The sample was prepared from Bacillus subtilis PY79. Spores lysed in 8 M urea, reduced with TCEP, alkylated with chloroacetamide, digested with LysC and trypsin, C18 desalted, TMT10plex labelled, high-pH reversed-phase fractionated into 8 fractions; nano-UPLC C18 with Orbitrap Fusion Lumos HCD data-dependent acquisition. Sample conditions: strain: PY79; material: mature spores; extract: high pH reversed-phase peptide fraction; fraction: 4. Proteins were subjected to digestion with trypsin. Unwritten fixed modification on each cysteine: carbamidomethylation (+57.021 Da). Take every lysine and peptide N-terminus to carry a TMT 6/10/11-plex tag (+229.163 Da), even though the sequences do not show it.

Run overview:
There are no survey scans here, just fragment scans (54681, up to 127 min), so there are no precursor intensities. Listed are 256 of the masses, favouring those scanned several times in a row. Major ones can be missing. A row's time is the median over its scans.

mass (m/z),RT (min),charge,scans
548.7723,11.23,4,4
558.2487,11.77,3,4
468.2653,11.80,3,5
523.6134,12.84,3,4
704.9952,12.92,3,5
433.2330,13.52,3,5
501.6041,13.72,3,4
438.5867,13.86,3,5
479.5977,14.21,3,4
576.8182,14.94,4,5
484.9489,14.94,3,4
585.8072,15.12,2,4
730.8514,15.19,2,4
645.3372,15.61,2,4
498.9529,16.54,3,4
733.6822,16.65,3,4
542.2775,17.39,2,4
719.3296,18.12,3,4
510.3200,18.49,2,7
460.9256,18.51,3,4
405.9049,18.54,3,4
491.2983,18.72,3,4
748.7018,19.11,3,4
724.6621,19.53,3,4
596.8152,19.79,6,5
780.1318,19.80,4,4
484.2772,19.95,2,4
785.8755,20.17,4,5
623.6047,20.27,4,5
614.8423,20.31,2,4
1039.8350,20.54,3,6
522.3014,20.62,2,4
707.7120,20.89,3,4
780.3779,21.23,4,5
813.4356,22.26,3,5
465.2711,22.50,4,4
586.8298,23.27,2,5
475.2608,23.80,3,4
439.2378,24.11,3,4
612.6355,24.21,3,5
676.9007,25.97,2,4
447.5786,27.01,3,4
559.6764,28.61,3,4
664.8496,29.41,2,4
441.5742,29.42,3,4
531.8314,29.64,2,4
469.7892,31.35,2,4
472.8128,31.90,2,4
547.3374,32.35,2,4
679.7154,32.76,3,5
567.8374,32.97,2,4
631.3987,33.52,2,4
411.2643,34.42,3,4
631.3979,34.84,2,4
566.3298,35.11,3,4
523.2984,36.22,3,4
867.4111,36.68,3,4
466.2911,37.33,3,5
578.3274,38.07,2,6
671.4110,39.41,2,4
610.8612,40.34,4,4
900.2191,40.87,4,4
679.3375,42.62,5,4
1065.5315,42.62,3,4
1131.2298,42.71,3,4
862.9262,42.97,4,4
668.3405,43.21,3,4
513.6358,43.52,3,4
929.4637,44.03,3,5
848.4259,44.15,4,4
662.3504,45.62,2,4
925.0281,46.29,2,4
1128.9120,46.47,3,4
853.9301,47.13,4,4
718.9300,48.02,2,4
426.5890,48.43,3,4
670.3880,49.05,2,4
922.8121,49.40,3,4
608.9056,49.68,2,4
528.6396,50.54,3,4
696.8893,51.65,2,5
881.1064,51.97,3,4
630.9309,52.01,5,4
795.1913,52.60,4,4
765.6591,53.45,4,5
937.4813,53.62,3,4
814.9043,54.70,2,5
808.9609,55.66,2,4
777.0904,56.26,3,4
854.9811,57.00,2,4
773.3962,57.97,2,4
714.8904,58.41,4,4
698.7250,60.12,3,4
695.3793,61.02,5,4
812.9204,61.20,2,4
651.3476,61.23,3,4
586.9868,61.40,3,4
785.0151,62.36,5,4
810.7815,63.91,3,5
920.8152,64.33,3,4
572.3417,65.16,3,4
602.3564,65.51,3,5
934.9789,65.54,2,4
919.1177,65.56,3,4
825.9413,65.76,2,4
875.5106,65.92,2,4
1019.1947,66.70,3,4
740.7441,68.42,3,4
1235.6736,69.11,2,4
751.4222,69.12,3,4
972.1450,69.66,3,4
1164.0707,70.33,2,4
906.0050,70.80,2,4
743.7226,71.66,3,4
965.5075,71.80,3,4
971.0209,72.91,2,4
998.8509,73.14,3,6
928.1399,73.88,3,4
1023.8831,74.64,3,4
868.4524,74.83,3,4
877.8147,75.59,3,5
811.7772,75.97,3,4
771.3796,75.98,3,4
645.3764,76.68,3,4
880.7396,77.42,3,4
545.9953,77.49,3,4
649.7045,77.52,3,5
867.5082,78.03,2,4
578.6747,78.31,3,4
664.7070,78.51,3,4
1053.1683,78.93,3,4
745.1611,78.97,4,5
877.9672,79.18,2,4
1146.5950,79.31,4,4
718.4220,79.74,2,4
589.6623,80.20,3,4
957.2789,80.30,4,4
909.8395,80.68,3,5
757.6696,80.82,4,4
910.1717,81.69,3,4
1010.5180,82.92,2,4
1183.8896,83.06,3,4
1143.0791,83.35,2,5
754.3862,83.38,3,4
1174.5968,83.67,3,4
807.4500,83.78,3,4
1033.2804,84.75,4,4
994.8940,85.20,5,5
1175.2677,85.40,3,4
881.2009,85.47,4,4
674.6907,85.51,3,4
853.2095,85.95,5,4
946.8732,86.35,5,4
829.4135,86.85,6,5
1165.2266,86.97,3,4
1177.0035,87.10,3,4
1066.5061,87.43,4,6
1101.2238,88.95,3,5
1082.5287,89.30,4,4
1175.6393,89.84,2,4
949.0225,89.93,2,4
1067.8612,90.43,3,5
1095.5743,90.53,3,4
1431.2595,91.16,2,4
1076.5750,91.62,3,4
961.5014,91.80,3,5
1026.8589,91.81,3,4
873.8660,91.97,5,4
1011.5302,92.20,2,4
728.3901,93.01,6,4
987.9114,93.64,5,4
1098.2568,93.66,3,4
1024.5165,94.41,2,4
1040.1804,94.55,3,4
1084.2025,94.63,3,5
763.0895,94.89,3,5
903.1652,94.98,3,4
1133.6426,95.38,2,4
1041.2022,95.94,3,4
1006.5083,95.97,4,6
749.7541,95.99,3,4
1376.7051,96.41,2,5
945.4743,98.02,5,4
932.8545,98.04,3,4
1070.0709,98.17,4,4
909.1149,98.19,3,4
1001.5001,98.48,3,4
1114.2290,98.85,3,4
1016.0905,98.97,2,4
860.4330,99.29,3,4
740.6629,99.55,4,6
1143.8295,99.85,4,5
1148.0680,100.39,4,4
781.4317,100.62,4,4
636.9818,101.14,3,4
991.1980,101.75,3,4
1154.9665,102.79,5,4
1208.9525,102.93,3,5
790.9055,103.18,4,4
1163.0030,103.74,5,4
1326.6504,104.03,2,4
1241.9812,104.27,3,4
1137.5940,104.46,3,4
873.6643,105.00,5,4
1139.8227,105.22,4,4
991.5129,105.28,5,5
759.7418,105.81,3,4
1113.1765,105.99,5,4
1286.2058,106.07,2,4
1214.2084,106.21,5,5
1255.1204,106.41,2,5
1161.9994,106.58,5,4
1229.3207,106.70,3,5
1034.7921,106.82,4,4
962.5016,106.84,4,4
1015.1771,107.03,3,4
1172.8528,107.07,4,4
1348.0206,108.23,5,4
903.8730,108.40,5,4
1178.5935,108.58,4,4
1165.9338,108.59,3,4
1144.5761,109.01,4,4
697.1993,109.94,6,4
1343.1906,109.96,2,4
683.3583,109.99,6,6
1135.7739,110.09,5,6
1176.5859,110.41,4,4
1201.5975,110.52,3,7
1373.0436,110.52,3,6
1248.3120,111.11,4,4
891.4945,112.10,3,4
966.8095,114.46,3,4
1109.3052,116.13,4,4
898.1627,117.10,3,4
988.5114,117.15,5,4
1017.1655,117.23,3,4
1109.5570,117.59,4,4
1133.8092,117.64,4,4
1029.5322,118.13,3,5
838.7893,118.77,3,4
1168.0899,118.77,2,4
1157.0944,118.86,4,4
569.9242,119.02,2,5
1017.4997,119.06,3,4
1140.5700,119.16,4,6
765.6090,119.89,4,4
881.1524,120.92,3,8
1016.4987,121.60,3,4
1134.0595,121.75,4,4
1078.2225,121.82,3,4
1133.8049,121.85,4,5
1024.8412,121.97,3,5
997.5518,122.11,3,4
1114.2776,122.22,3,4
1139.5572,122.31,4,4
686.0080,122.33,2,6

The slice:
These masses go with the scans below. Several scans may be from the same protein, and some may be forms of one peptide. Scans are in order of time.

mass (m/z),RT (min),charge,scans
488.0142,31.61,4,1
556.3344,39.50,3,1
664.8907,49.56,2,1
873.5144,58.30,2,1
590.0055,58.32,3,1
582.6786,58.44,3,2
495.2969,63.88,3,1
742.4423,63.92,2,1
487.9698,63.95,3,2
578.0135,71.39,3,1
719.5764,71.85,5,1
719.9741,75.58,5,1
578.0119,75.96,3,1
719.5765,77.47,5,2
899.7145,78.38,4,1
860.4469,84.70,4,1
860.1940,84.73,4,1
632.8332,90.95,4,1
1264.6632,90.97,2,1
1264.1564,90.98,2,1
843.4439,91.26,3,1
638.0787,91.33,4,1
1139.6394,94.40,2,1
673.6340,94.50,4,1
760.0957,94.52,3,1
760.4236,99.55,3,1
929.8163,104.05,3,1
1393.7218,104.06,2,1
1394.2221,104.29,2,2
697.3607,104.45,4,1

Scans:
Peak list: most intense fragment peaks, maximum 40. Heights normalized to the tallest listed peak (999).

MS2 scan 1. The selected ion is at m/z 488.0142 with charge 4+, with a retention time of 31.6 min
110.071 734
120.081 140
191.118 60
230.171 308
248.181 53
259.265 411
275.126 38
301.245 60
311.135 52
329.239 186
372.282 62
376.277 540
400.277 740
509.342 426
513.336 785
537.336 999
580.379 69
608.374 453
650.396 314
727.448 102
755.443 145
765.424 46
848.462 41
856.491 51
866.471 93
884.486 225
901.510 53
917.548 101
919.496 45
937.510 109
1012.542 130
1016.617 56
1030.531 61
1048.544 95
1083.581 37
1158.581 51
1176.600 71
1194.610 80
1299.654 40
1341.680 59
Putative peptide: VAHAFEQATDHHK
Estimated confidence: 99%
Protein: Glutamyl-tRNA(Gln) amidotransferase subunit A (gatA, O06491)
Labelled peaks:
110.071 734 imm. H
120.081 140 imm. F
191.118 60 ?
230.171 308 cleaved tag
248.181 53 ?
259.265 411 ?
275.126 38 HH internal
301.245 60 a1
311.135 52 ?
329.239 186 b1
372.282 62 a2
376.277 540 y1
400.277 740 b2
509.342 426 a3
513.336 785 y2
537.336 999 b3
580.379 69 a4
608.374 453 b4
650.396 314 y3
727.448 102 a5
755.443 145 b5
765.424 46 y4
848.462 41 y5-H2O
856.491 51 a6
866.471 93 y5
884.486 225 b6
901.510 53 ?
917.548 101 ?
919.496 45 y6-H2O
937.510 109 y6
1012.542 130 b7
1016.617 56 ?
1030.531 61 ?
1048.544 95 y7-NH3
1083.581 37 b8
1158.581 51 ?
1176.600 71 y8-H2O
1194.610 80 y8
1299.654 40 b10
1341.680 59 y9

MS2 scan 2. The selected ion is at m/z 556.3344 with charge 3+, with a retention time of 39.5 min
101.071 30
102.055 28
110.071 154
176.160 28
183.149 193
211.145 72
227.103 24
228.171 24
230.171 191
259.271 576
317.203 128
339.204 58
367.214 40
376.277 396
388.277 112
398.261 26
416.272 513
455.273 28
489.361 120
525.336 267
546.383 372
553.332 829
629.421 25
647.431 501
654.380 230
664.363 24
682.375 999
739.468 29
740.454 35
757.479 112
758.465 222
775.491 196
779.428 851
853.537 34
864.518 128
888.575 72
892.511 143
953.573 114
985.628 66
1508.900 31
Putative peptide: SVHEPLQTGIK
Estimated confidence: 99%
Protein: ATP synthase subunit alpha (atpA, P37808)
Labelled peaks:
101.071 30 imm. Q
102.055 28 imm. E
110.071 154 imm. H
176.160 28 ?
183.149 193 PL-CO internal
211.145 72 PL internal
227.103 24 EP internal
228.171 24 ?
230.171 191 cleaved tag
259.271 576 ?
317.203 128 b1
339.204 58 PLQ internal
367.214 40 ?
376.277 396 y1
388.277 112 a2
398.261 26 b2-H2O
416.272 513 b2
455.273 28 ?
489.361 120 y2
525.336 267 a3
546.383 372 y3
553.332 829 b3
629.421 25 y4-H2O
647.431 501 y4
654.380 230 a4
664.363 24 b4-H2O
682.375 999 b4
739.468 29 ?
740.454 35 ?
757.479 112 y5-H2O
758.465 222 y5-NH3
775.491 196 y5
779.428 851 b5
853.537 34 ?
864.518 128 a6
888.575 72 y6
892.511 143 b6
953.573 114 ?
985.628 66 y7
1508.900 31 ?

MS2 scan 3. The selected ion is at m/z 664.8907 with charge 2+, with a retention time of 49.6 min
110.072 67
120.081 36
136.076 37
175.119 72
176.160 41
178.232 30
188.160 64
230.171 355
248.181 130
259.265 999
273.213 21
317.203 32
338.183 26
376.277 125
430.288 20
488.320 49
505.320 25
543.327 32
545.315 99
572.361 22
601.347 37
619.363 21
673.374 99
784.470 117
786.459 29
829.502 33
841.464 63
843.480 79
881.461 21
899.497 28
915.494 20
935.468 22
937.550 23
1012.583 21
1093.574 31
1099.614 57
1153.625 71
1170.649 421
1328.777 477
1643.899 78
Putative peptide: SLDQIGPITR
Estimated confidence: 99%
Protein: Glutamyl-tRNA(Gln) amidotransferase subunit A (gatA, O06491)
Labelled peaks:
110.072 67 ?
120.081 36 ?
136.076 37 ?
175.119 72 y1
176.160 41 ?
178.232 30 ?
188.160 64 ?
230.171 355 cleaved tag
248.181 130 ?
259.265 999 ?
273.213 21 ?
317.203 32 b1
338.183 26 ?
376.277 125 ?
430.288 20 b2
488.320 49 ?
505.320 25 ?
543.327 32 y5
545.315 99 b3
572.361 22 ?
601.347 37 ?
619.363 21 ?
673.374 99 b4
784.470 117 y7
786.459 29 b5
829.502 33 ?
841.464 63 ?
843.480 79 b6
881.461 21 ?
899.497 28 y8
915.494 20 ?
935.468 22 ?
937.550 23 ?
1012.583 21 y9
1093.574 31 ?
1099.614 57 ?
1153.625 71 ?
1170.649 421 ?
1328.777 477 prec
1643.899 78 ?

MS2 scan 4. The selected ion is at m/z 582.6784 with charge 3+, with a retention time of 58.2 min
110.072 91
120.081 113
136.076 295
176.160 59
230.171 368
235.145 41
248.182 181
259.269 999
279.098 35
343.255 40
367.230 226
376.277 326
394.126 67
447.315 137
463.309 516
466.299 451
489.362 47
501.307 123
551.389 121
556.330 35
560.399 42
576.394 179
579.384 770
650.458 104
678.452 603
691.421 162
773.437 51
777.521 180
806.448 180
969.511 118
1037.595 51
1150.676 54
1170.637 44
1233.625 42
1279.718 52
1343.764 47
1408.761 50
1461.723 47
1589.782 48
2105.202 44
Putative peptide: HVLVVYDDLSK
Estimated confidence: 99%
Protein: ATP synthase subunit alpha (atpA, P37808)
Labelled peaks:
110.072 91 imm. H
120.081 113 ?
136.076 295 imm. Y
176.160 59 ?
230.171 368 cleaved tag
235.145 41 ?
248.182 181 ?
259.269 999 ?
279.098 35 YD internal
343.255 40 ?
367.230 226 b1
376.277 326 y1
394.126 67 YDD internal
447.315 137 ?
463.309 516 y2
466.299 451 b2
489.362 47 ?
501.307 123 ?
551.389 121 a3
556.330 35 ?
560.399 42 ?
576.394 179 y3
579.384 770 b3
650.458 104 a4
678.452 603 b4
691.421 162 y4
773.437 51 ?
777.521 180 b5
806.448 180 y5
969.511 118 y6
1037.595 51 b7-H2O
1150.676 54 ?
1170.637 44 b8
1233.625 42 ?
1279.718 52 ?
1343.764 47 ?
1408.761 50 ?
1461.723 47 ?
1589.782 48 ?
2105.202 44 ?

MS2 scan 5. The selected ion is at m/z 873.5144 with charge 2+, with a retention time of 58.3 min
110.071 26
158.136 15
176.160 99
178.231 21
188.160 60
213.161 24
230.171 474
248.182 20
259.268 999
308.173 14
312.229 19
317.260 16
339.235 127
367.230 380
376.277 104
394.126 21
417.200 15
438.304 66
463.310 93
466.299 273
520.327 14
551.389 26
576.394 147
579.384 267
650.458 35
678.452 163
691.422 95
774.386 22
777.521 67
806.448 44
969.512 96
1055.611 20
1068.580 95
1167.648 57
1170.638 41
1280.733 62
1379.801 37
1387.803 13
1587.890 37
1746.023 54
Same neutral mass as scan 4, in a different charge state and at about the same time. Recurring here: scan 4's b5, b8, y1, y2, y3, y4, y5 and y6.
Putative peptide: HVLVVYDDLSK
Estimated confidence: 99%
Protein: ATP synthase subunit alpha (atpA, P37808)
Labelled peaks:
110.071 26 imm. H
158.136 15 ?
176.160 99 ?
178.231 21 ?
188.160 60 ?
213.161 24 VL internal
230.171 474 cleaved tag
248.182 20 ?
259.268 999 ?
308.173 14 ?
312.229 19 VLV internal
317.260 16 ?
339.235 127 a1
367.230 380 b1
376.277 104 y1
394.126 21 YDD internal
417.200 15 ?
438.304 66 a2
463.310 93 y2
466.299 273 b2
520.327 14 ?
551.389 26 a3
576.394 147 y3
579.384 267 b3
650.458 35 a4
678.452 163 b4
691.422 95 y4
774.386 22 ?
777.521 67 b5
806.448 44 y5
969.512 96 y6
1055.611 20 b7
1068.580 95 y7
1167.648 57 y8
1170.638 41 b8
1280.733 62 y9
1379.801 37 y10
1387.803 13 ?
1587.890 37 ?
1746.023 54 prec

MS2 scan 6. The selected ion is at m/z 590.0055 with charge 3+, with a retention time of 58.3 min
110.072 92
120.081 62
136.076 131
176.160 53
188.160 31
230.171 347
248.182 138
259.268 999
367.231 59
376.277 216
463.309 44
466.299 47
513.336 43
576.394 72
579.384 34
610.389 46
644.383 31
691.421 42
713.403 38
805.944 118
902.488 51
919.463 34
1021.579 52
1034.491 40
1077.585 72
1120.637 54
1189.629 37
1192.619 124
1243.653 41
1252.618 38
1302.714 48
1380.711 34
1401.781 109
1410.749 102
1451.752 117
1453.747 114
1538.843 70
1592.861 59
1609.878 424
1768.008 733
Compared with scan 5, this peptide measures about 21.98 Da heavier. Shared peaks include that scan's b1, b2, b3, y1, y2, y3 and y4. Moved by the same mass: that scan's b7 to 1077.585, b8 to 1192.619, y8 to 1189.629, y9 to 1302.714, y10 to 1401.781.
Putative peptide: HVLVVYDDLSK and a sodium ion in place of a proton (+21.982 Da), position not fixed by the fragments
Estimated confidence: 90%
Protein: ATP synthase subunit alpha (atpA, P37808)
Labelled peaks:
110.072 92 imm. H
120.081 62 ?
136.076 131 imm. Y
176.160 53 ?
188.160 31 ?
230.171 347 cleaved tag
248.182 138 ?
259.268 999 ?
367.231 59 b1
376.277 216 y1
463.309 44 y2
466.299 47 b2
513.336 43 ?
576.394 72 y3
579.384 34 b3
610.389 46 ?
644.383 31 ?
691.421 42 y4
713.403 38 ?
805.944 118 ?
902.488 51 ?
919.463 34 ?
1021.579 52 ?
1034.491 40 ?
1077.585 72 b7
1120.637 54 ?
1189.629 37 y8
1192.619 124 b8
1243.653 41 ?
1252.618 38 ?
1302.714 48 y9
1380.711 34 ?
1401.781 109 y10
1410.749 102 ?
1451.752 117 ?
1453.747 114 ?
1538.843 70 ?
1592.861 59 ?
1609.878 424 ?
1768.008 733 prec

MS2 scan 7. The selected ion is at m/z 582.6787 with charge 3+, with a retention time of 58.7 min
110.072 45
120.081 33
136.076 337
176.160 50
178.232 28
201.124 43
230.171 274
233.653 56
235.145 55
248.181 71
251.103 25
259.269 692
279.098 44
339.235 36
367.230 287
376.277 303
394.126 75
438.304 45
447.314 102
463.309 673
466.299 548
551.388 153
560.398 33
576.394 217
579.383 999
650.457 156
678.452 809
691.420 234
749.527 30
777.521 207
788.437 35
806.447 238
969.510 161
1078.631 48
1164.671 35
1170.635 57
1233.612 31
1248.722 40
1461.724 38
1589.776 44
The same neutral mass as scan 5, at another charge and at about the same time. The peaks in common include that scan's b5, b8, y1, y2, y3, y4, y5 and y6.
Putative peptide: HVLVVYDDLSK
Estimated confidence: 99%
Protein: ATP synthase subunit alpha (atpA, P37808)
Labelled peaks:
110.072 45 imm. H
120.081 33 ?
136.076 337 imm. Y
176.160 50 ?
178.232 28 ?
201.124 43 LS internal
230.171 274 cleaved tag
233.653 56 b2 2+
235.145 55 ?
248.181 71 ?
251.103 25 YD-CO internal
259.269 692 ?
279.098 44 YD internal
339.235 36 a1
367.230 287 b1
376.277 303 y1
394.126 75 YDD internal
438.304 45 a2
447.314 102 ?
463.309 673 y2
466.299 548 b2
551.388 153 a3
560.398 33 ?
576.394 217 y3
579.383 999 b3
650.457 156 a4
678.452 809 b4
691.420 234 y4
749.527 30 a5
777.521 207 b5
788.437 35 y5-H2O
806.447 238 y5
969.510 161 y6
1078.631 48 ?
1164.671 35 ?
1170.635 57 b8
1233.612 31 ?
1248.722 40 ?
1461.724 38 ?
1589.776 44 ?

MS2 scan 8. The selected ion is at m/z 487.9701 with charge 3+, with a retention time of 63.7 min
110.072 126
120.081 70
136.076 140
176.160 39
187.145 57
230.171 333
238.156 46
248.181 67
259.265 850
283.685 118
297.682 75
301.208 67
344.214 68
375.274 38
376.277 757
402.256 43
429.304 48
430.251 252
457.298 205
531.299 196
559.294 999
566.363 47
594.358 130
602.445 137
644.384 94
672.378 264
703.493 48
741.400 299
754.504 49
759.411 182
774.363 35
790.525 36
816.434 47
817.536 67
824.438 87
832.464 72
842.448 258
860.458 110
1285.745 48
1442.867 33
Putative peptide: AEEISTLIK
Estimated confidence: 99%
Protein: ATP synthase subunit alpha (atpA, P37808)
Labelled peaks:
110.072 126 ?
120.081 70 ?
136.076 140 ?
176.160 39 ?
187.145 57 ?
230.171 333 cleaved tag
238.156 46 ?
248.181 67 ?
259.265 850 ?
283.685 118 ?
297.682 75 ?
301.208 67 b1
344.214 68 ?
375.274 38 ?
376.277 757 y1
402.256 43 a2
429.304 48 ?
430.251 252 b2
457.298 205 ?
531.299 196 a3
559.294 999 b3
566.363 47 ?
594.358 130 ?
602.445 137 y3
644.384 94 a4
672.378 264 b4
703.493 48 y4
741.400 299 b5-H2O
754.504 49 ?
759.411 182 b5
774.363 35 ?
790.525 36 y5
816.434 47 ?
817.536 67 ?
824.438 87 ?
832.464 72 a6
842.448 258 b6-H2O
860.458 110 b6
1285.745 48 ?
1442.867 33 ?

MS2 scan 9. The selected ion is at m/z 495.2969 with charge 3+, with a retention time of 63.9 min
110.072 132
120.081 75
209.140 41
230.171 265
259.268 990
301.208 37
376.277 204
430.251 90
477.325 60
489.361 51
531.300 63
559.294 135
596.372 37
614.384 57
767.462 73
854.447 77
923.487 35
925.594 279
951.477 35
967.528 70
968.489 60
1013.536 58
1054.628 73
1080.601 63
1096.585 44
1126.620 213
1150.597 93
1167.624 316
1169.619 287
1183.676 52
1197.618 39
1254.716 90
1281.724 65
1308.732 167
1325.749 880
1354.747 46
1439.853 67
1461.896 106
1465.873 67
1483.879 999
Putative peptide: no confident match

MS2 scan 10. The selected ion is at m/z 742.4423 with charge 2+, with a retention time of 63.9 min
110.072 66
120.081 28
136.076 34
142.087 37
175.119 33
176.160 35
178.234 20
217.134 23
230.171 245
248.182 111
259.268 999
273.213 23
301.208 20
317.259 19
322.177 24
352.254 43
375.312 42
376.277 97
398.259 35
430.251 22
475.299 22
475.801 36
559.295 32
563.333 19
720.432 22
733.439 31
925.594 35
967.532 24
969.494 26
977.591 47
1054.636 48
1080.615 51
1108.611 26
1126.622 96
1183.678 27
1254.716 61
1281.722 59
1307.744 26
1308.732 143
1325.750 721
Putative peptide: unidentified

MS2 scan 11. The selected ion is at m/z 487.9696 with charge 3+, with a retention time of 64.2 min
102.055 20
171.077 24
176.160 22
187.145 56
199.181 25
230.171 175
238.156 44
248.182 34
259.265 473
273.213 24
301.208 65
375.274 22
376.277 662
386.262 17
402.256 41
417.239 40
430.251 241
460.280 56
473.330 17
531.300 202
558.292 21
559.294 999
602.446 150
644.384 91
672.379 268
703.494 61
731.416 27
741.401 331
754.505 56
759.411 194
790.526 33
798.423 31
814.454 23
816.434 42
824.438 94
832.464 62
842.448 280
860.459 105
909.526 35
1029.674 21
Same precursor as scan 8. Shared peaks include that scan's b3, b4, b5, b6, y1, y3, y4 and y5.
Putative peptide: AEEISTLIK
Estimated confidence: 99%
Protein: ATP synthase subunit alpha (atpA, P37808)
Labelled peaks:
102.055 20 imm. E
171.077 24 ?
176.160 22 ?
187.145 56 ?
199.181 25 ?
230.171 175 cleaved tag
238.156 44 ?
248.182 34 ?
259.265 473 ?
273.213 24 a1
301.208 65 b1
375.274 22 ?
376.277 662 y1
386.262 17 ?
402.256 41 a2
417.239 40 ?
430.251 241 b2
460.280 56 ?
473.330 17 ?
531.300 202 a3
558.292 21 ?
559.294 999 b3
602.446 150 y3
644.384 91 a4
672.379 268 b4
703.494 61 y4
731.416 27 a5
741.401 331 b5-H2O
754.505 56 ?
759.411 194 b5
790.526 33 y5
798.423 31 ?
814.454 23 ?
816.434 42 ?
824.438 94 ?
832.464 62 a6
842.448 280 b6-H2O
860.459 105 b6
909.526 35 ?
1029.674 21 ?

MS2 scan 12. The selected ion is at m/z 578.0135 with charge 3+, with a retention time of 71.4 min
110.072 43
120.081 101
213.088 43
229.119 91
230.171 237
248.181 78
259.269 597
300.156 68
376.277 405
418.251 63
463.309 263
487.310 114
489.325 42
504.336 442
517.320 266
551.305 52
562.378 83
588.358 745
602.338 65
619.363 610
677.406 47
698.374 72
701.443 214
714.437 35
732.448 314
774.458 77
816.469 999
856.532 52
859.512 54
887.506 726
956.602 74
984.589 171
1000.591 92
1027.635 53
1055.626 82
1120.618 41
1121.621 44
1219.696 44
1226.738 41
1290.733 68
Putative peptide: TSVAIDAILN[Deamidated]QK
Estimated confidence: 99%
Protein: ATP synthase subunit alpha (atpA, P37808)
Labelled peaks:
110.072 43 ?
120.081 101 ?
213.088 43 ?
229.119 91 ID internal
230.171 237 cleaved tag
248.181 78 ?
259.269 597 ?
300.156 68 AID internal
376.277 405 y1
418.251 63 b2
463.309 263 ?
487.310 114 y2-NH3
489.325 42 a3
504.336 442 y2
517.320 266 b3
551.305 52 ?
562.378 83 ?
588.358 745 b4
602.338 65 y3-NH3
619.363 610 y3
677.406 47 ?
698.374 72 ?
701.443 214 b5
714.437 35 y4-H2O
732.448 314 y4
774.458 77 ?
816.469 999 b6
856.532 52 ?
859.512 54 a7
887.506 726 b7
956.602 74 ?
984.589 171 ?
1000.591 92 b8
1027.635 53 ?
1055.626 82 ?
1120.618 41 ?
1121.621 44 ?
1219.696 44 ?
1226.738 41 ?
1290.733 68 ?

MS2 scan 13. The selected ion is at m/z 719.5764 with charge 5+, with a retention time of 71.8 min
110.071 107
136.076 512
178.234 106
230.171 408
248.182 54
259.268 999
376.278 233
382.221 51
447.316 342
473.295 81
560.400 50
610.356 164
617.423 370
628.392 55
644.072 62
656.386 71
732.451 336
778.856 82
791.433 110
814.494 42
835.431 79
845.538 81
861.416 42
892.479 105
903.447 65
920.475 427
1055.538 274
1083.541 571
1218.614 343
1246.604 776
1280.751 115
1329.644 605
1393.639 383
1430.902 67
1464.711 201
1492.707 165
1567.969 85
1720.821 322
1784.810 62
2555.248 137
Putative peptide: RFEEEYYM[Oxidation]YLDQNHKDLLDGIAK
Estimated confidence: 99%
Protein: ATP synthase subunit alpha (atpA, P37808)
Labelled peaks:
110.071 107 imm. H
136.076 512 imm. Y
178.234 106 ?
230.171 408 cleaved tag
248.182 54 ?
259.268 999 ?
376.278 233 y1
382.221 51 ?
447.316 342 y2
473.295 81 KD internal
560.400 50 y3
610.356 164 HKD internal
617.423 370 y4
628.392 55 ?
644.072 62 ?
656.386 71 ?
732.451 336 y5
778.856 82 b9 2+
791.433 110 b4
814.494 42 ?
835.431 79 ?
845.538 81 y6
861.416 42 ?
892.479 105 a5
903.447 65 b5-NH3
920.475 427 b5
1055.538 274 a6
1083.541 571 b6
1218.614 343 a7
1246.604 776 b7
1280.751 115 ?
1329.644 605 b8-CH4SO
1393.639 383 b8
1430.902 67 y9
1464.711 201 ?
1492.707 165 b9-CH4SO
1567.969 85 y10
1720.821 322 b11-CH4SO
1784.810 62 b11
2555.248 137 ?

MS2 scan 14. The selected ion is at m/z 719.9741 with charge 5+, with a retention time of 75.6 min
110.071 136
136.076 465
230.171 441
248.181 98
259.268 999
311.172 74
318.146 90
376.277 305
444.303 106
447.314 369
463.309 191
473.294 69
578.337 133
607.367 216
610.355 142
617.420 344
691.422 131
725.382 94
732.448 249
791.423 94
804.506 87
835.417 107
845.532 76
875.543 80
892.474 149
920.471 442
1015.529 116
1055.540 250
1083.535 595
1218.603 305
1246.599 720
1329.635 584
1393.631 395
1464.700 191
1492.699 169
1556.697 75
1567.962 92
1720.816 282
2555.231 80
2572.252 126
Putative peptide: RFEEEYYM[Oxidation]YLDQN[Deamidated]HKDLLDGIAK with an M+1 precursor
Estimated confidence: 75%
Alternatives: RFEEEYYM[Oxidation]YLDQ[Deamidated]NHKDLLDGIAK with an M+1 precursor, probability 15%
Protein: ATP synthase subunit alpha (atpA, P37808)
Labelled peaks, taking the likeliest candidate:
110.071 136 imm. H
136.076 465 imm. Y
230.171 441 cleaved tag
248.181 98 ?
259.268 999 ?
311.172 74 ?
318.146 90 ?
376.277 305 y1
444.303 106 ?
447.314 369 y2
463.309 191 ?
473.294 69 KD internal
578.337 133 ?
607.367 216 ?
610.355 142 N[Deamidated]HK internal
617.420 344 y4
691.422 131 ?
725.382 94 N[Deamidated]HKD internal
732.448 249 y5
791.423 94 b4
804.506 87 ?
835.417 107 ?
845.532 76 y6
875.543 80 ?
892.474 149 y18 3+
920.471 442 b5
1015.529 116 ?
1055.540 250 a6
1083.535 595 b6
1218.603 305 a7
1246.599 720 b7
1329.635 584 b8-CH4SO
1393.631 395 b8
1464.700 191 ?
1492.699 169 b9-CH4SO
1556.697 75 b9
1567.962 92 y10
1720.816 282 b11-CH4SO
2555.231 80 ?
2572.252 126 ?

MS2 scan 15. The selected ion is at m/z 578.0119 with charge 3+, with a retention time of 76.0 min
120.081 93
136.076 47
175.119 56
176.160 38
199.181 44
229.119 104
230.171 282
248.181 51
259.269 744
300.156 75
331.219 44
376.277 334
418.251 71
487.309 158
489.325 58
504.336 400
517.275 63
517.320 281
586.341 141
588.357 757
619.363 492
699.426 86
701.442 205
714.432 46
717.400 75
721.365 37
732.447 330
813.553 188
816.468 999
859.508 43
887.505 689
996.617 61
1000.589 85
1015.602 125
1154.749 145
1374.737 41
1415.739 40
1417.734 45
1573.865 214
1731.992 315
The same precursor as scan 12, but 5 min later. The peaks in common include that scan's b5, b6, b7, b8, y1, y2, y3 and y4.
Putative peptide: TSVAIDAILN[Deamidated]QK
Estimated confidence: 99%
Protein: ATP synthase subunit alpha (atpA, P37808)
Labelled peaks:
120.081 93 ?
136.076 47 ?
175.119 56 ?
176.160 38 ?
199.181 44 ?
229.119 104 ID internal
230.171 282 cleaved tag
248.181 51 ?
259.269 744 ?
300.156 75 AID internal
331.219 44 b1
376.277 334 y1
418.251 71 b2
487.309 158 y2-NH3
489.325 58 a3
504.336 400 y2
517.275 63 ?
517.320 281 b3
586.341 141 ?
588.357 757 b4
619.363 492 y3
699.426 86 ?
701.442 205 b5
714.432 46 y4-H2O
717.400 75 ?
721.365 37 ?
732.447 330 y4
813.553 188 ?
816.468 999 b6
859.508 43 a7
887.505 689 b7
996.617 61 ?
1000.589 85 b8
1015.602 125 ?
1154.749 145 ?
1374.737 41 ?
1415.739 40 ?
1417.734 45 ?
1573.865 214 ?
1731.992 315 ?

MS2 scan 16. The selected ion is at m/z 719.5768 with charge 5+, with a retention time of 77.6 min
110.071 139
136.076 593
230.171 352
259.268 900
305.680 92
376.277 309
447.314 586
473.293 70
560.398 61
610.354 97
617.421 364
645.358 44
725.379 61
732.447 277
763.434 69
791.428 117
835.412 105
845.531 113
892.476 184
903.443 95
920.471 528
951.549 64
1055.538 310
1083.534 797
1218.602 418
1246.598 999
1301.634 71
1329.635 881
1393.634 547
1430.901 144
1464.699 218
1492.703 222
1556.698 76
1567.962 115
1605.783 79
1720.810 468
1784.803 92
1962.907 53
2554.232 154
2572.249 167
Same precursor as scan 13, but 6 min later. Shared peaks include scan 13's y1, y2, y3, y4, y5, y6, y9 and y10.
Putative peptide: RFEEEYYM[Oxidation]YLDQNHKDLLDGIAK
Estimated confidence: 99%
Protein: ATP synthase subunit alpha (atpA, P37808)
Labelled peaks:
110.071 139 imm. H
136.076 593 imm. Y
230.171 352 cleaved tag
259.268 900 ?
305.680 92 ?
376.277 309 y1
447.314 586 y2
473.293 70 KD internal
560.398 61 y3
610.354 97 HKD internal
617.421 364 y4
645.358 44 b3-NH3
725.379 61 ?
732.447 277 y5
763.434 69 a4
791.428 117 b4
835.412 105 ?
845.531 113 y6
892.476 184 a5
903.443 95 b5-NH3
920.471 528 b5
951.549 64 ?
1055.538 310 a6
1083.534 797 b6
1218.602 418 a7
1246.598 999 b7
1301.634 71 ?
1329.635 881 b8-CH4SO
1393.634 547 b8
1430.901 144 y9
1464.699 218 ?
1492.703 222 b9-CH4SO
1556.698 76 b9
1567.962 115 y10
1605.783 79 b10-CH4SO
1720.810 468 b11-CH4SO
1784.803 92 b11
1962.907 53 b13-CH4SO
2554.232 154 ?
2572.249 167 b16-CH4SO

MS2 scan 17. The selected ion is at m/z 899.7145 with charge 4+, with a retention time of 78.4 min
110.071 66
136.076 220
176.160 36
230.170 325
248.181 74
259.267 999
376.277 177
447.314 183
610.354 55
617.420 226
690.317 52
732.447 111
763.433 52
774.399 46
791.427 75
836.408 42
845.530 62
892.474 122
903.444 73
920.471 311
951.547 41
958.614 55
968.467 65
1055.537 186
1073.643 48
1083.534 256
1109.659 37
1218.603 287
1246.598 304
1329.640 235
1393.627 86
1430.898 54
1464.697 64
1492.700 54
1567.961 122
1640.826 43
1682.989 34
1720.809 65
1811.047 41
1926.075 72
Putative peptide: RFEEEYYM[Oxidation]YLDQN[Deamidated]HKDLLDGIAK with an M+1 precursor
Estimated confidence: 70%
Alternatives: RFEEEYYM[Oxidation]YLDQ[Deamidated]NHKDLLDGIAK with an M+1 precursor, probability 15%
Protein: ATP synthase subunit alpha (atpA, P37808)
Labelled peaks, taking the likeliest candidate:
110.071 66 imm. H
136.076 220 imm. Y
176.160 36 ?
230.170 325 cleaved tag
248.181 74 ?
259.267 999 ?
376.277 177 y1
447.314 183 y2
610.354 55 N[Deamidated]HK internal
617.420 226 y4
690.317 52 ?
732.447 111 y5
763.433 52 a4
774.399 46 b4-NH3
791.427 75 b4
836.408 42 ?
845.530 62 y6
892.474 122 y18 3+
903.444 73 b5-NH3
920.471 311 b5
951.547 41 ?
958.614 55 y7
968.467 65 ?
1055.537 186 a6
1073.643 48 y8
1083.534 256 b6
1109.659 37 ?
1218.603 287 a7
1246.598 304 b7
1329.640 235 b8-CH4SO
1393.627 86 b8
1430.898 54 y9
1464.697 64 ?
1492.700 54 b9-CH4SO
1567.961 122 y10
1640.826 43 ?
1682.989 34 y11
1720.809 65 b11-CH4SO
1811.047 41 y12
1926.075 72 y13

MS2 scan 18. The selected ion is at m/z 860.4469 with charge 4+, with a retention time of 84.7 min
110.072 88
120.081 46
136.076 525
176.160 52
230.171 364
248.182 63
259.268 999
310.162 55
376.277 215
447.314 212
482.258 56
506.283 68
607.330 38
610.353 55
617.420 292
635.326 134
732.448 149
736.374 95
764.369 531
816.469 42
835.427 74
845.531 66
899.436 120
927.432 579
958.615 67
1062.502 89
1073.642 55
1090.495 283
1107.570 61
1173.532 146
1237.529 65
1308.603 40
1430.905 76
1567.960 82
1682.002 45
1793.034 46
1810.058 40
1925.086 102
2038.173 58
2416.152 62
Putative peptide: FEEEYYM[Oxidation]YLDQNHKDLLDGIAK with an M+1 precursor
Estimated confidence: 99%
Protein: ATP synthase subunit alpha (atpA, P37808)
Labelled peaks:
110.072 88 imm. H
120.081 46 imm. F
136.076 525 imm. Y
176.160 52 ?
230.171 364 cleaved tag
248.182 63 ?
259.268 999 ?
310.162 55 ?
376.277 215 y1
447.314 212 y2
482.258 56 ?
506.283 68 b2
607.330 38 a3
610.353 55 HKD internal
617.420 292 y4
635.326 134 b3
732.448 149 y5
736.374 95 a4
764.369 531 b4
816.469 42 ?
835.427 74 ?
845.531 66 y6
899.436 120 a5
927.432 579 b5
958.615 67 y7
1062.502 89 a6
1073.642 55 y8
1090.495 283 b6
1107.570 61 ?
1173.532 146 b7-CH4SO
1237.529 65 b7
1308.603 40 ?
1430.905 76 y9
1567.960 82 y10
1682.002 45 y11
1793.034 46 y12-NH3
1810.058 40 y12
1925.086 102 y13
2038.173 58 y14
2416.152 62 b15-CH4SO

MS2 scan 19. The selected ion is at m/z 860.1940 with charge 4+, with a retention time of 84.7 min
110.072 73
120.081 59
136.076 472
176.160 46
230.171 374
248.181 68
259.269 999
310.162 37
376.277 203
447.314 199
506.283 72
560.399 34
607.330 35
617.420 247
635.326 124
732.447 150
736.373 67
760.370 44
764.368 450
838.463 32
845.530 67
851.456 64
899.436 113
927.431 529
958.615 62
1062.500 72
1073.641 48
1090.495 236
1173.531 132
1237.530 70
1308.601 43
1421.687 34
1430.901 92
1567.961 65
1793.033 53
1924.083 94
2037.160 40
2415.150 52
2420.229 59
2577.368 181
Against scan 13, this peptide measures about 156.10 Da lighter. Shared peaks include that scan's y1, y2, y3, y4, y5, y6, y9 and y10. Moved by the same mass: that scan's b4 to 635.326 (b3 here), b5 to 764.368 (b4 here), b6 to 927.431 (b5 here), b7 to 1090.495 (b6 here), b8 to 1237.530 (b7 here).
Putative peptide: FEEEYYM[Oxidation]YLDQNHKDLLDGIAK
Estimated confidence: 99%
Protein: ATP synthase subunit alpha (atpA, P37808)
Labelled peaks:
110.072 73 imm. H
120.081 59 imm. F
136.076 472 imm. Y
176.160 46 ?
230.171 374 cleaved tag
248.181 68 ?
259.269 999 ?
310.162 37 ?
376.277 203 y1
447.314 199 y2
506.283 72 b2
560.399 34 y3
607.330 35 a3
617.420 247 y4
635.326 124 b3
732.447 150 y5
736.373 67 a4
760.370 44 ?
764.368 450 b4
838.463 32 ?
845.530 67 y6
851.456 64 ?
899.436 113 a5
927.431 529 b5
958.615 62 y7
1062.500 72 a6
1073.641 48 y8
1090.495 236 b6
1173.531 132 b7-CH4SO
1237.530 70 b7
1308.601 43 ?
1421.687 34 ?
1430.901 92 y9
1567.961 65 y10
1793.033 53 y12-NH3
1924.083 94 ?
2037.160 40 ?
2415.150 52 ?
2420.229 59 ?
2577.368 181 ?

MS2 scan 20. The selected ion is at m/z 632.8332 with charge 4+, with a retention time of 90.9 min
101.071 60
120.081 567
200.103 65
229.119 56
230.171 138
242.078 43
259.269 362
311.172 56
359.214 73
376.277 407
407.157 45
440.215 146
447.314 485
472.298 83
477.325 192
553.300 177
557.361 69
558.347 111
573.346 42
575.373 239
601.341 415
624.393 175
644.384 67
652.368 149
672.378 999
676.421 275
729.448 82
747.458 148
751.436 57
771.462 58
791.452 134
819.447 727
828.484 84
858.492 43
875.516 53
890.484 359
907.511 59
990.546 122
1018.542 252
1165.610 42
Putative peptide: ELEAFAQFGSDLDQATQAK with an M+1 precursor
Estimated confidence: 99%
Protein: ATP synthase subunit alpha (atpA, P37808)
Labelled peaks:
101.071 60 imm. Q
120.081 567 imm. F
200.103 65 AQ internal
229.119 56 DL internal
230.171 138 cleaved tag
242.078 43 ?
259.269 362 ?
311.172 56 ?
359.214 73 b1
376.277 407 y1
407.157 45 FGSD internal
440.215 146 ?
447.314 485 y2
472.298 83 b2
477.325 192 ?
553.300 177 ?
557.361 69 y3-H2O
558.347 111 y3-NH3
573.346 42 a3
575.373 239 y3
601.341 415 b3
624.393 175 ?
644.384 67 a4
652.368 149 ?
672.378 999 b4
676.421 275 y4
729.448 82 y5-H2O
747.458 148 y5
751.436 57 ?
771.462 58 ?
791.452 134 a5
819.447 727 b5
828.484 84 ?
858.492 43 y6-NH3
875.516 53 y6
890.484 359 b6
907.511 59 ?
990.546 122 y7
1018.542 252 b7
1165.610 42 b8

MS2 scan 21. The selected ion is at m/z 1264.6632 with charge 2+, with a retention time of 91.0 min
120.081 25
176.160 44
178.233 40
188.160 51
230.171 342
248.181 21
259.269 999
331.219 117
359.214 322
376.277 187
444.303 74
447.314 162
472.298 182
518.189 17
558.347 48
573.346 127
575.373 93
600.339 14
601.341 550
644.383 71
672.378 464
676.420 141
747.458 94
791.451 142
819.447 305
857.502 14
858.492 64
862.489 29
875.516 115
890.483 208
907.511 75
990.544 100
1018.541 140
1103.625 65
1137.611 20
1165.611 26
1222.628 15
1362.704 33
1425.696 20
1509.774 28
Putative peptide: ELEAFAQFGSDLDQATQAK with an M+1 precursor
Estimated confidence: 99%
Protein: ATP synthase subunit alpha (atpA, P37808)
Labelled peaks:
120.081 25 imm. F
176.160 44 ?
178.233 40 ?
188.160 51 ?
230.171 342 cleaved tag
248.181 21 ?
259.269 999 ?
331.219 117 a1
359.214 322 b1
376.277 187 y1
444.303 74 a2
447.314 162 y2
472.298 182 b2
518.189 17 ?
558.347 48 y3-NH3
573.346 127 a3
575.373 93 y3
600.339 14 ?
601.341 550 b3
644.383 71 a4
672.378 464 b4
676.420 141 y4
747.458 94 y5
791.451 142 a5
819.447 305 b5
857.502 14 y6-H2O
858.492 64 y6-NH3
862.489 29 a6
875.516 115 y6
890.483 208 b6
907.511 75 ?
990.544 100 y7
1018.541 140 b7
1103.625 65 y8
1137.611 20 a8
1165.611 26 b8
1222.628 15 b9
1362.704 33 y11
1425.696 20 ?
1509.774 28 y12

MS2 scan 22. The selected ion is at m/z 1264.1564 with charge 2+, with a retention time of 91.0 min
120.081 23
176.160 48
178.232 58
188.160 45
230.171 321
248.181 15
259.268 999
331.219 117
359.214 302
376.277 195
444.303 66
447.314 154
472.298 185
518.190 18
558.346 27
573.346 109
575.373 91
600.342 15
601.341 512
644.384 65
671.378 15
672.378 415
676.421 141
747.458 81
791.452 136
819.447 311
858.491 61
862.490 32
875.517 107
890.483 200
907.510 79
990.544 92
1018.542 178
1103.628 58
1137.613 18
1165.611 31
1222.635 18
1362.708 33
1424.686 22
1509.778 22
Putative peptide: ELEAFAQFGSDLDQATQAK
Estimated confidence: 99%
Protein: ATP synthase subunit alpha (atpA, P37808)
Labelled peaks:
120.081 23 imm. F
176.160 48 ?
178.232 58 ?
188.160 45 ?
230.171 321 cleaved tag
248.181 15 ?
259.268 999 ?
331.219 117 a1
359.214 302 b1
376.277 195 y1
444.303 66 a2
447.314 154 y2
472.298 185 b2
518.190 18 ?
558.346 27 y3-NH3
573.346 109 a3
575.373 91 y3
600.342 15 ?
601.341 512 b3
644.384 65 a4
671.378 15 ?
672.378 415 b4
676.421 141 y4
747.458 81 y5
791.452 136 a5
819.447 311 b5
858.491 61 y6-NH3
862.490 32 a6
875.517 107 y6
890.483 200 b6
907.510 79 ?
990.544 92 y7
1018.542 178 b7
1103.628 58 y8
1137.613 18 a8
1165.611 31 b8
1222.635 18 b9
1362.708 33 y11
1424.686 22 b11
1509.778 22 y12

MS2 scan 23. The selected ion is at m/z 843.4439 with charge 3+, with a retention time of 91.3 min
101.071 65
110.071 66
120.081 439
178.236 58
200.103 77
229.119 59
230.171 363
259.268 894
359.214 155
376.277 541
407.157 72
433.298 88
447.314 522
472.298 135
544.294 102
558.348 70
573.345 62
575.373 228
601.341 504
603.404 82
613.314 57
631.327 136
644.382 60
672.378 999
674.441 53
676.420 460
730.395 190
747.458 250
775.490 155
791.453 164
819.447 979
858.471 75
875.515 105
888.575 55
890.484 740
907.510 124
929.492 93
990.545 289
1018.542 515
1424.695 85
Putative peptide: ELEAFAQFGSDLDQATQAK with an M+1 precursor
Estimated confidence: 99%
Protein: ATP synthase subunit alpha (atpA, P37808)
Labelled peaks:
101.071 65 imm. Q
110.071 66 ?
120.081 439 imm. F
178.236 58 ?
200.103 77 AQ internal
229.119 59 DL internal
230.171 363 cleaved tag
259.268 894 ?
359.214 155 b1
376.277 541 y1
407.157 72 FGSD internal
433.298 88 ?
447.314 522 y2
472.298 135 b2
544.294 102 ?
558.348 70 y3-NH3
573.345 62 a3
575.373 228 y3
601.341 504 b3
603.404 82 ?
613.314 57 ?
631.327 136 ?
644.382 60 a4
672.378 999 b4
674.441 53 ?
676.420 460 y4
730.395 190 ?
747.458 250 y5
775.490 155 ?
791.453 164 a5
819.447 979 b5
858.471 75 ?
875.515 105 y6
888.575 55 ?
890.484 740 b6
907.510 124 ?
929.492 93 ?
990.545 289 y7
1018.542 515 b7
1424.695 85 b11

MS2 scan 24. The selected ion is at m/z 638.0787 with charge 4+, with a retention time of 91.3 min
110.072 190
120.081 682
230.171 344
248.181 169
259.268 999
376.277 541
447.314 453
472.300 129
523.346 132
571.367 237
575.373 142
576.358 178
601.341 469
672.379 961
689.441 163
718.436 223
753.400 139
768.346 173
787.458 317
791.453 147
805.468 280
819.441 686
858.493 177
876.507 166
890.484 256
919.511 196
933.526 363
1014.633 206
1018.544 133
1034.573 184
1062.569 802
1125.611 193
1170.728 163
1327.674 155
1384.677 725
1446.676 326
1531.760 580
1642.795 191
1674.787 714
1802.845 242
Relative to scan 22, this peptide measures about 21.99 Da heavier. The peaks in common include that scan's b3, b4, b5, b6, b7, y1, y2 and y3. Shifted by that mass: scan 22's b11 to 1446.676, y12 to 1531.760.
Putative peptide: ELEAFAQFGSDLDQATQAK with a sodium ion in place of a proton (+21.982 Da) (unlocalised)
Estimated confidence: 90%
Protein: ATP synthase subunit alpha (atpA, P37808)
Labelled peaks:
110.072 190 ?
120.081 682 imm. F
230.171 344 cleaved tag
248.181 169 ?
259.268 999 ?
376.277 541 y1
447.314 453 y2
472.300 129 b2
523.346 132 ?
571.367 237 ?
575.373 142 y3
576.358 178 ?
601.341 469 b3
672.379 961 b4
689.441 163 ?
718.436 223 ?
753.400 139 ?
768.346 173 ?
787.458 317 ?
791.453 147 a5
805.468 280 ?
819.441 686 b5
858.493 177 y6-NH3
876.507 166 ?
890.484 256 b6
919.511 196 ?
933.526 363 ?
1014.633 206 ?
1018.544 133 b7
1034.573 184 ?
1062.569 802 ?
1125.611 193 ?
1170.728 163 ?
1327.674 155 y10
1384.677 725 ?
1446.676 326 b11
1531.760 580 y12
1642.795 191 y13-NH3
1674.787 714 b13
1802.845 242 b14

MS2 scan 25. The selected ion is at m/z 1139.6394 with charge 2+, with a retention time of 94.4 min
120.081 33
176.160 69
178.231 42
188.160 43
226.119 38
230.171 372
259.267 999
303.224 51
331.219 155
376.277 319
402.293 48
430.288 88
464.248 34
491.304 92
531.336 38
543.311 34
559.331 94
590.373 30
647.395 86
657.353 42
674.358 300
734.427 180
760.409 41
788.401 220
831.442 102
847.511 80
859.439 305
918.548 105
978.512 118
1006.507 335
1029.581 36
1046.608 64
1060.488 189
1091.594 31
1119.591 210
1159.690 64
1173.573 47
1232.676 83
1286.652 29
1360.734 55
Putative peptide: TVEDNAFLLQAISGVDK
Estimated confidence: 99%
Protein: Glutamyl-tRNA(Gln) amidotransferase subunit A (gatA, O06491)
Labelled peaks:
120.081 33 imm. F
176.160 69 ?
178.231 42 ?
188.160 43 ?
226.119 38 ?
230.171 372 cleaved tag
259.267 999 ?
303.224 51 a1
331.219 155 b1
376.277 319 y1
402.293 48 a2
430.288 88 b2
464.248 34 ?
491.304 92 y2
531.336 38 a3
543.311 34 ?
559.331 94 b3
590.373 30 y3
647.395 86 y4
657.353 42 ?
674.358 300 b4
734.427 180 y5
760.409 41 a5
788.401 220 b5
831.442 102 a6
847.511 80 y6
859.439 305 b6
918.548 105 y7
978.512 118 a7
1006.507 335 b7
1029.581 36 y8-NH3
1046.608 64 y8
1060.488 189 ?
1091.594 31 a8
1119.591 210 b8
1159.690 64 y9
1173.573 47 ?
1232.676 83 b9
1286.652 29 ?
1360.734 55 b10

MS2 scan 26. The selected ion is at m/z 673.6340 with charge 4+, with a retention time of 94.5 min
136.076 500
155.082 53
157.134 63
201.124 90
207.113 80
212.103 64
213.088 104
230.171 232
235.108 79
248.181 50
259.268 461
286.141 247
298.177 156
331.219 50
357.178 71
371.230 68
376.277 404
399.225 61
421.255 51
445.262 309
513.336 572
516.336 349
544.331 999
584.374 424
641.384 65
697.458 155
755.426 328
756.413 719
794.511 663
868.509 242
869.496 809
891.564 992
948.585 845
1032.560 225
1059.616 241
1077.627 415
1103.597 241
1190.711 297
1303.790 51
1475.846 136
Putative peptide: unassigned
Several fragments fit a peptide of similar m/z: TNVPNIYAIGDIIEGPPLAHK, 4+, precursor 673.39. Ions: y1 at 376.277 | b2 at 445.262 | y2 at 513.336 | b3 at 544.331 | y3 at 584.374 | b4 at 641.384 | y4 at 697.458 | b5 at 755.426 | y5 at 794.511 | b6 at 868.509 | y6 at 891.564 | y7 at 948.585 | y8 at 1077.627 | y9 at 1190.711 | y10 at 1303.790 | y12 at 1475.846

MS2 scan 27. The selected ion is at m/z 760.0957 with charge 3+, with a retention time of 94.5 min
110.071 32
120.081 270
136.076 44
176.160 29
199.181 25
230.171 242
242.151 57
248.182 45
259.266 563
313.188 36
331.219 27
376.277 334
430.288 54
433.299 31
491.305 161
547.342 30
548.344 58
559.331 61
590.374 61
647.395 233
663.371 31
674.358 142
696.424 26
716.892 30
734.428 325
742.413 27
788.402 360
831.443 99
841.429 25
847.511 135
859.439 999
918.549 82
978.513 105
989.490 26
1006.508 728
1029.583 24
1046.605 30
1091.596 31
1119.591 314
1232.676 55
Same neutral mass as scan 25, at another charge and at about the same time. Recurring here: scan 25's y1, y2, y3, y4, y5, y6, y7 and y8.
Putative peptide: TVEDNAFLLQAISGVDK
Estimated confidence: 99%
Protein: Glutamyl-tRNA(Gln) amidotransferase subunit A (gatA, O06491)
Labelled peaks:
110.071 32 ?
120.081 270 imm. F
136.076 44 ?
176.160 29 ?
199.181 25 ?
230.171 242 cleaved tag
242.151 57 LQ internal
248.182 45 ?
259.266 563 ?
313.188 36 LQA internal
331.219 27 b1
376.277 334 y1
430.288 54 b2
433.299 31 ?
491.305 161 y2
547.342 30 ?
548.344 58 ?
559.331 61 b3
590.374 61 y3
647.395 233 y4
663.371 31 ?
674.358 142 b4
696.424 26 ?
716.892 30 ?
734.428 325 y5
742.413 27 ?
788.402 360 b5
831.443 99 a6
841.429 25 b6-H2O
847.511 135 y6
859.439 999 b6
918.549 82 y7
978.513 105 a7
989.490 26 b7-NH3
1006.508 728 b7
1029.583 24 y8-NH3
1046.605 30 y8
1091.596 31 a8
1119.591 314 b8
1232.676 55 b9

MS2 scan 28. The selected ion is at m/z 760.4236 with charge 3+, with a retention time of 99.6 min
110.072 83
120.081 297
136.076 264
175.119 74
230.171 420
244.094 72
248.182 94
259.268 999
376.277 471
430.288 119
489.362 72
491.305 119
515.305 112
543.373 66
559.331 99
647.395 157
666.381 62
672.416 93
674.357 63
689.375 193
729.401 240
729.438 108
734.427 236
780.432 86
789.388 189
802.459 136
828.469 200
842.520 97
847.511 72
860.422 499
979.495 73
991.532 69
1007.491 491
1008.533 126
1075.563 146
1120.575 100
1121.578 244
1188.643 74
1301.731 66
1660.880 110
Relative to scan 27, this peptide measures about 0.98 Da heavier. The peaks in common include scan 27's b2, b3, b4, y1, y2, y4, y5 and y6. Shifted by that mass: that scan's b5 to 789.388, b6 to 860.422, b7 to 1007.491, b8 to 1120.575.
Putative peptide: TVEDN[Deamidated]AFLLQAISGVDK
Estimated confidence: 99%
Protein: Glutamyl-tRNA(Gln) amidotransferase subunit A (gatA, O06491)
Labelled peaks:
110.072 83 ?
120.081 297 imm. F
136.076 264 ?
175.119 74 ?
230.171 420 cleaved tag
244.094 72 ?
248.182 94 ?
259.268 999 ?
376.277 471 y1
430.288 119 b2
489.362 72 ?
491.305 119 y2
515.305 112 ?
543.373 66 ?
559.331 99 b3
647.395 157 y4
666.381 62 ?
672.416 93 ?
674.357 63 b4
689.375 193 ?
729.401 240 ?
729.438 108 ?
734.427 236 y5
780.432 86 ?
789.388 189 b5
802.459 136 ?
828.469 200 ?
842.520 97 ?
847.511 72 y6
860.422 499 b6
979.495 73 a7
991.532 69 ?
1007.491 491 b7
1008.533 126 ?
1075.563 146 ?
1120.575 100 b8
1121.578 244 ?
1188.643 74 ?
1301.731 66 ?
1660.880 110 ?

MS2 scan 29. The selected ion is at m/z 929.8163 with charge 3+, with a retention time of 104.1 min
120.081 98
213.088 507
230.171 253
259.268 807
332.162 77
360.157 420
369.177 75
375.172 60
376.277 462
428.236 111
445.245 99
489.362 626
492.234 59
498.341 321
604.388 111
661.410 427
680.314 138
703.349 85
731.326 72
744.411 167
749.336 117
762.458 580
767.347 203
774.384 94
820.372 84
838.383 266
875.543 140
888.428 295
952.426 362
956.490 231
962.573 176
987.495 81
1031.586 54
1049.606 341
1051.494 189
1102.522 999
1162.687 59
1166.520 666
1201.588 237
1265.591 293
Putative peptide: M[Oxidation]DSTSANVDVPDFLSSLTGDIK with an M+1 precursor
Estimated confidence: 99%
Protein: Glutamyl-tRNA(Gln) amidotransferase subunit A (gatA, O06491)
Labelled peaks:
120.081 98 imm. F
213.088 507 PD internal
230.171 253 cleaved tag
259.268 807 ?
332.162 77 ?
360.157 420 PDF internal
369.177 75 ?
375.172 60 ?
376.277 462 y1
428.236 111 b2-CH4SO
445.245 99 ?
489.362 626 y2
492.234 59 b2
498.341 321 ?
604.388 111 y3
661.410 427 y4
680.314 138 b4
703.349 85 b5-CH4SO
731.326 72 ?
744.411 167 ?
749.336 117 b5-H2O
762.458 580 y5
767.347 203 b5
774.384 94 b6-CH4SO
820.372 84 b6-H2O
838.383 266 b6
875.543 140 y6
888.428 295 b7-CH4SO
952.426 362 b7
956.490 231 ?
962.573 176 y7
987.495 81 b8-CH4SO
1031.586 54 y8-H2O
1049.606 341 y8
1051.494 189 b8
1102.522 999 b9-CH4SO
1162.687 59 y9
1166.520 666 b9
1201.588 237 b10-CH4SO
1265.591 293 b10

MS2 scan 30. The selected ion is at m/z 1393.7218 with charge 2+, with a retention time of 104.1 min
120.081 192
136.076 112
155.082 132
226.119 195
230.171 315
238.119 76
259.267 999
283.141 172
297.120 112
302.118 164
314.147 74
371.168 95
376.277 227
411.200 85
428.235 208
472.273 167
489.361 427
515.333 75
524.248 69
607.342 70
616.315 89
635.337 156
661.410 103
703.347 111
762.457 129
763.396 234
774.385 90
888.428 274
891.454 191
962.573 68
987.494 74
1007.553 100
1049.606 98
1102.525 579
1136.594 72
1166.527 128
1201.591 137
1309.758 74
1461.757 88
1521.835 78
Putative peptide: M[Oxidation]DSTSANVDVPDFLSSLTGDIK
Estimated confidence: 90%
Protein: Glutamyl-tRNA(Gln) amidotransferase subunit A (gatA, O06491)
Labelled peaks:
120.081 192 imm. F
136.076 112 ?
155.082 132 ?
226.119 195 ?
230.171 315 cleaved tag
238.119 76 ?
259.267 999 ?
283.141 172 ?
297.120 112 ?
302.118 164 ?
314.147 74 ?
371.168 95 ?
376.277 227 y1
411.200 85 ?
428.235 208 b2-CH4SO
472.273 167 ?
489.361 427 y2
515.333 75 ?
524.248 69 ?
607.342 70 ?
616.315 89 b4-CH4SO
635.337 156 ?
661.410 103 y4
703.347 111 b5-CH4SO
762.457 129 y5
763.396 234 ?
774.385 90 b6-CH4SO
888.428 274 b7-CH4SO
891.454 191 ?
962.573 68 y7
987.494 74 b8-CH4SO
1007.553 100 ?
1049.606 98 y8
1102.525 579 b9-CH4SO
1136.594 72 ?
1166.527 128 b9
1201.591 137 b10-CH4SO
1309.758 74 y10
1461.757 88 ?
1521.835 78 y12

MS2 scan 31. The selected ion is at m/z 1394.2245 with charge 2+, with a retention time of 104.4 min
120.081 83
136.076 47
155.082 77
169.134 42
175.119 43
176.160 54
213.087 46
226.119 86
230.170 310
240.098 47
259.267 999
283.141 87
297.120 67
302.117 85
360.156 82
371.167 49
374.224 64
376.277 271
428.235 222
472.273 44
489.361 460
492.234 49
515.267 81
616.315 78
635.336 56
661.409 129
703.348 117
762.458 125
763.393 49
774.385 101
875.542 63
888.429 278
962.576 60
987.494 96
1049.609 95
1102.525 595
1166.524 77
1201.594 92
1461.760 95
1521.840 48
Putative peptide: M[Oxidation]DSTSANVDVPDFLSSLTGDIK with an M+1 precursor
Estimated confidence: 90%
Protein: Glutamyl-tRNA(Gln) amidotransferase subunit A (gatA, O06491)
Labelled peaks:
120.081 83 imm. F
136.076 47 ?
155.082 77 ?
169.134 42 ?
175.119 43 ?
176.160 54 ?
213.087 46 ?
226.119 86 ?
230.170 310 cleaved tag
240.098 47 ?
259.267 999 ?
283.141 87 ?
297.120 67 ?
302.117 85 ?
360.156 82 PDF internal
371.167 49 ?
374.224 64 ?
376.277 271 y1
428.235 222 b2-CH4SO
472.273 44 ?
489.361 460 y2
492.234 49 b2
515.267 81 b3-CH4SO
616.315 78 b4-CH4SO
635.336 56 ?
661.409 129 y4
703.348 117 b5-CH4SO
762.458 125 y5
763.393 49 ?
774.385 101 b6-CH4SO
875.542 63 y6
888.429 278 b7-CH4SO
962.576 60 y7
987.494 96 b8-CH4SO
1049.609 95 y8
1102.525 595 b9-CH4SO
1166.524 77 b9
1201.594 92 b10-CH4SO
1461.760 95 ?
1521.840 48 y12

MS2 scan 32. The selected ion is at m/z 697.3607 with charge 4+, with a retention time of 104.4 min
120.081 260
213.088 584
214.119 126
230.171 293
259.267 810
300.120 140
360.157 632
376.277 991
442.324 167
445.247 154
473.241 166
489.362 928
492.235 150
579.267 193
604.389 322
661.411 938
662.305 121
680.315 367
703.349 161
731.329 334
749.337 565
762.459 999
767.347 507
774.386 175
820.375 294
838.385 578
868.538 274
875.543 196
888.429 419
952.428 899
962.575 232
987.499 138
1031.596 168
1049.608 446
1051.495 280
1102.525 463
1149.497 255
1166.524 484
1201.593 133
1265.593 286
Same neutral mass as scan 30, at another charge and at about the same time. The peaks in common include that scan's b9, y1, y2, y4, y5, y7 and y8.
Putative peptide: M[Oxidation]DSTSANVDVPDFLSSLTGDIK
Estimated confidence: 99%
Protein: Glutamyl-tRNA(Gln) amidotransferase subunit A (gatA, O06491)
Labelled peaks:
120.081 260 imm. F
213.088 584 PD internal
214.119 126 NV internal
230.171 293 cleaved tag
259.267 810 ?
300.120 140 ?
360.157 632 PDF internal
376.277 991 y1
442.324 167 ?
445.247 154 ?
473.241 166 PDFL internal
489.362 928 y2
492.235 150 b2
579.267 193 b3
604.389 322 y3
661.411 938 y4
662.305 121 b4-H2O
680.315 367 b4
703.349 161 b5-CH4SO
731.329 334 ?
749.337 565 b5-H2O
762.459 999 y5
767.347 507 b5
774.386 175 b6-CH4SO
820.375 294 b6-H2O
838.385 578 b6
868.538 274 ?
875.543 196 y6
888.429 419 b7-CH4SO
952.428 899 b7
962.575 232 y7
987.499 138 b8-CH4SO
1031.596 168 y8-H2O
1049.608 446 y8
1051.495 280 b8
1102.525 463 b9-CH4SO
1149.497 255 b9-NH3
1166.524 484 b9
1201.593 133 b10-CH4SO
1265.593 286 b10

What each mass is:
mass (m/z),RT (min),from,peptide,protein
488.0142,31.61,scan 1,VAHAFEQATDHHK,gatA
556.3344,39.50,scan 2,SVHEPLQTGIK,atpA
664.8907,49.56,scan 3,SLDQIGPITR,gatA
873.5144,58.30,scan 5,HVLVVYDDLSK,atpA
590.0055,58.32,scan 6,HVLVVYDDLSK with a sodium ion in place of a proton (+21.982 Da); the site is not settled,atpA
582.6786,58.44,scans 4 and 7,HVLVVYDDLSK,atpA
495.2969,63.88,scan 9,unknown,-
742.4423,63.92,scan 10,unknown,-
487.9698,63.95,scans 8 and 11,AEEISTLIK,atpA
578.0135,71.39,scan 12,TSVAIDAILN[Deamidated]QK,atpA
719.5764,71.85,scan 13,RFEEEYYM[Oxidation]YLDQNHKDLLDGIAK,atpA
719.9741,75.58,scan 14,RFEEEYYM[Oxidation]YLDQN[Deamidated]HKDLLDGIAK with an M+1 precursor (uncertain),atpA
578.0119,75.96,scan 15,TSVAIDAILN[Deamidated]QK,atpA
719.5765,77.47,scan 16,RFEEEYYM[Oxidation]YLDQNHKDLLDGIAK,atpA
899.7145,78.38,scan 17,RFEEEYYM[Oxidation]YLDQN[Deamidated]HKDLLDGIAK with an M+1 precursor (uncertain),atpA
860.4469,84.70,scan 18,FEEEYYM[Oxidation]YLDQNHKDLLDGIAK with an M+1 precursor,atpA
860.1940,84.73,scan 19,FEEEYYM[Oxidation]YLDQNHKDLLDGIAK,atpA
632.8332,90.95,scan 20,ELEAFAQFGSDLDQATQAK with an M+1 precursor,atpA
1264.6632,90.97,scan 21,ELEAFAQFGSDLDQATQAK with an M+1 precursor,atpA
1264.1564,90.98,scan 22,ELEAFAQFGSDLDQATQAK,atpA
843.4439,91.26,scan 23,ELEAFAQFGSDLDQATQAK with an M+1 precursor,atpA
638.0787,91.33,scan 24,"ELEAFAQFGSDLDQATQAK, carrying a sodium ion in place of a proton (+21.982 Da) at an undetermined site",atpA
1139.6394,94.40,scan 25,TVEDNAFLLQAISGVDK,gatA
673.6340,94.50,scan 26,unknown,-
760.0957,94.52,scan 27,TVEDNAFLLQAISGVDK,gatA
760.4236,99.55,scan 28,TVEDN[Deamidated]AFLLQAISGVDK,gatA
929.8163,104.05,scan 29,M[Oxidation]DSTSANVDVPDFLSSLTGDIK with an M+1 precursor,gatA
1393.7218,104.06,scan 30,M[Oxidation]DSTSANVDVPDFLSSLTGDIK,gatA
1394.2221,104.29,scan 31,M[Oxidation]DSTSANVDVPDFLSSLTGDIK with an M+1 precursor,gatA
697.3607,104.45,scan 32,M[Oxidation]DSTSANVDVPDFLSSLTGDIK,gatA

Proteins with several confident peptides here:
- Scans 1, 3, 25, 27, 28, 29, 30, 31 and 32: 4 peptides of Glutamyl-tRNA(Gln) amidotransferase subunit A (gatA, O06491). These scans cover residues 209-257 and 468-480 of its 485 residues.
- Scans 2, 4, 5, 6, 7, 8, 11, 12, 13, 14, 15, 16, 17, 18, 19, 20, 21, 22, 23 and 24: 7 peptides of ATP synthase subunit alpha (atpA, P37808). These scans cover residues 5-13, 141-151, 176-187, 255-265, 391-409 and 455-477 of its 502 residues.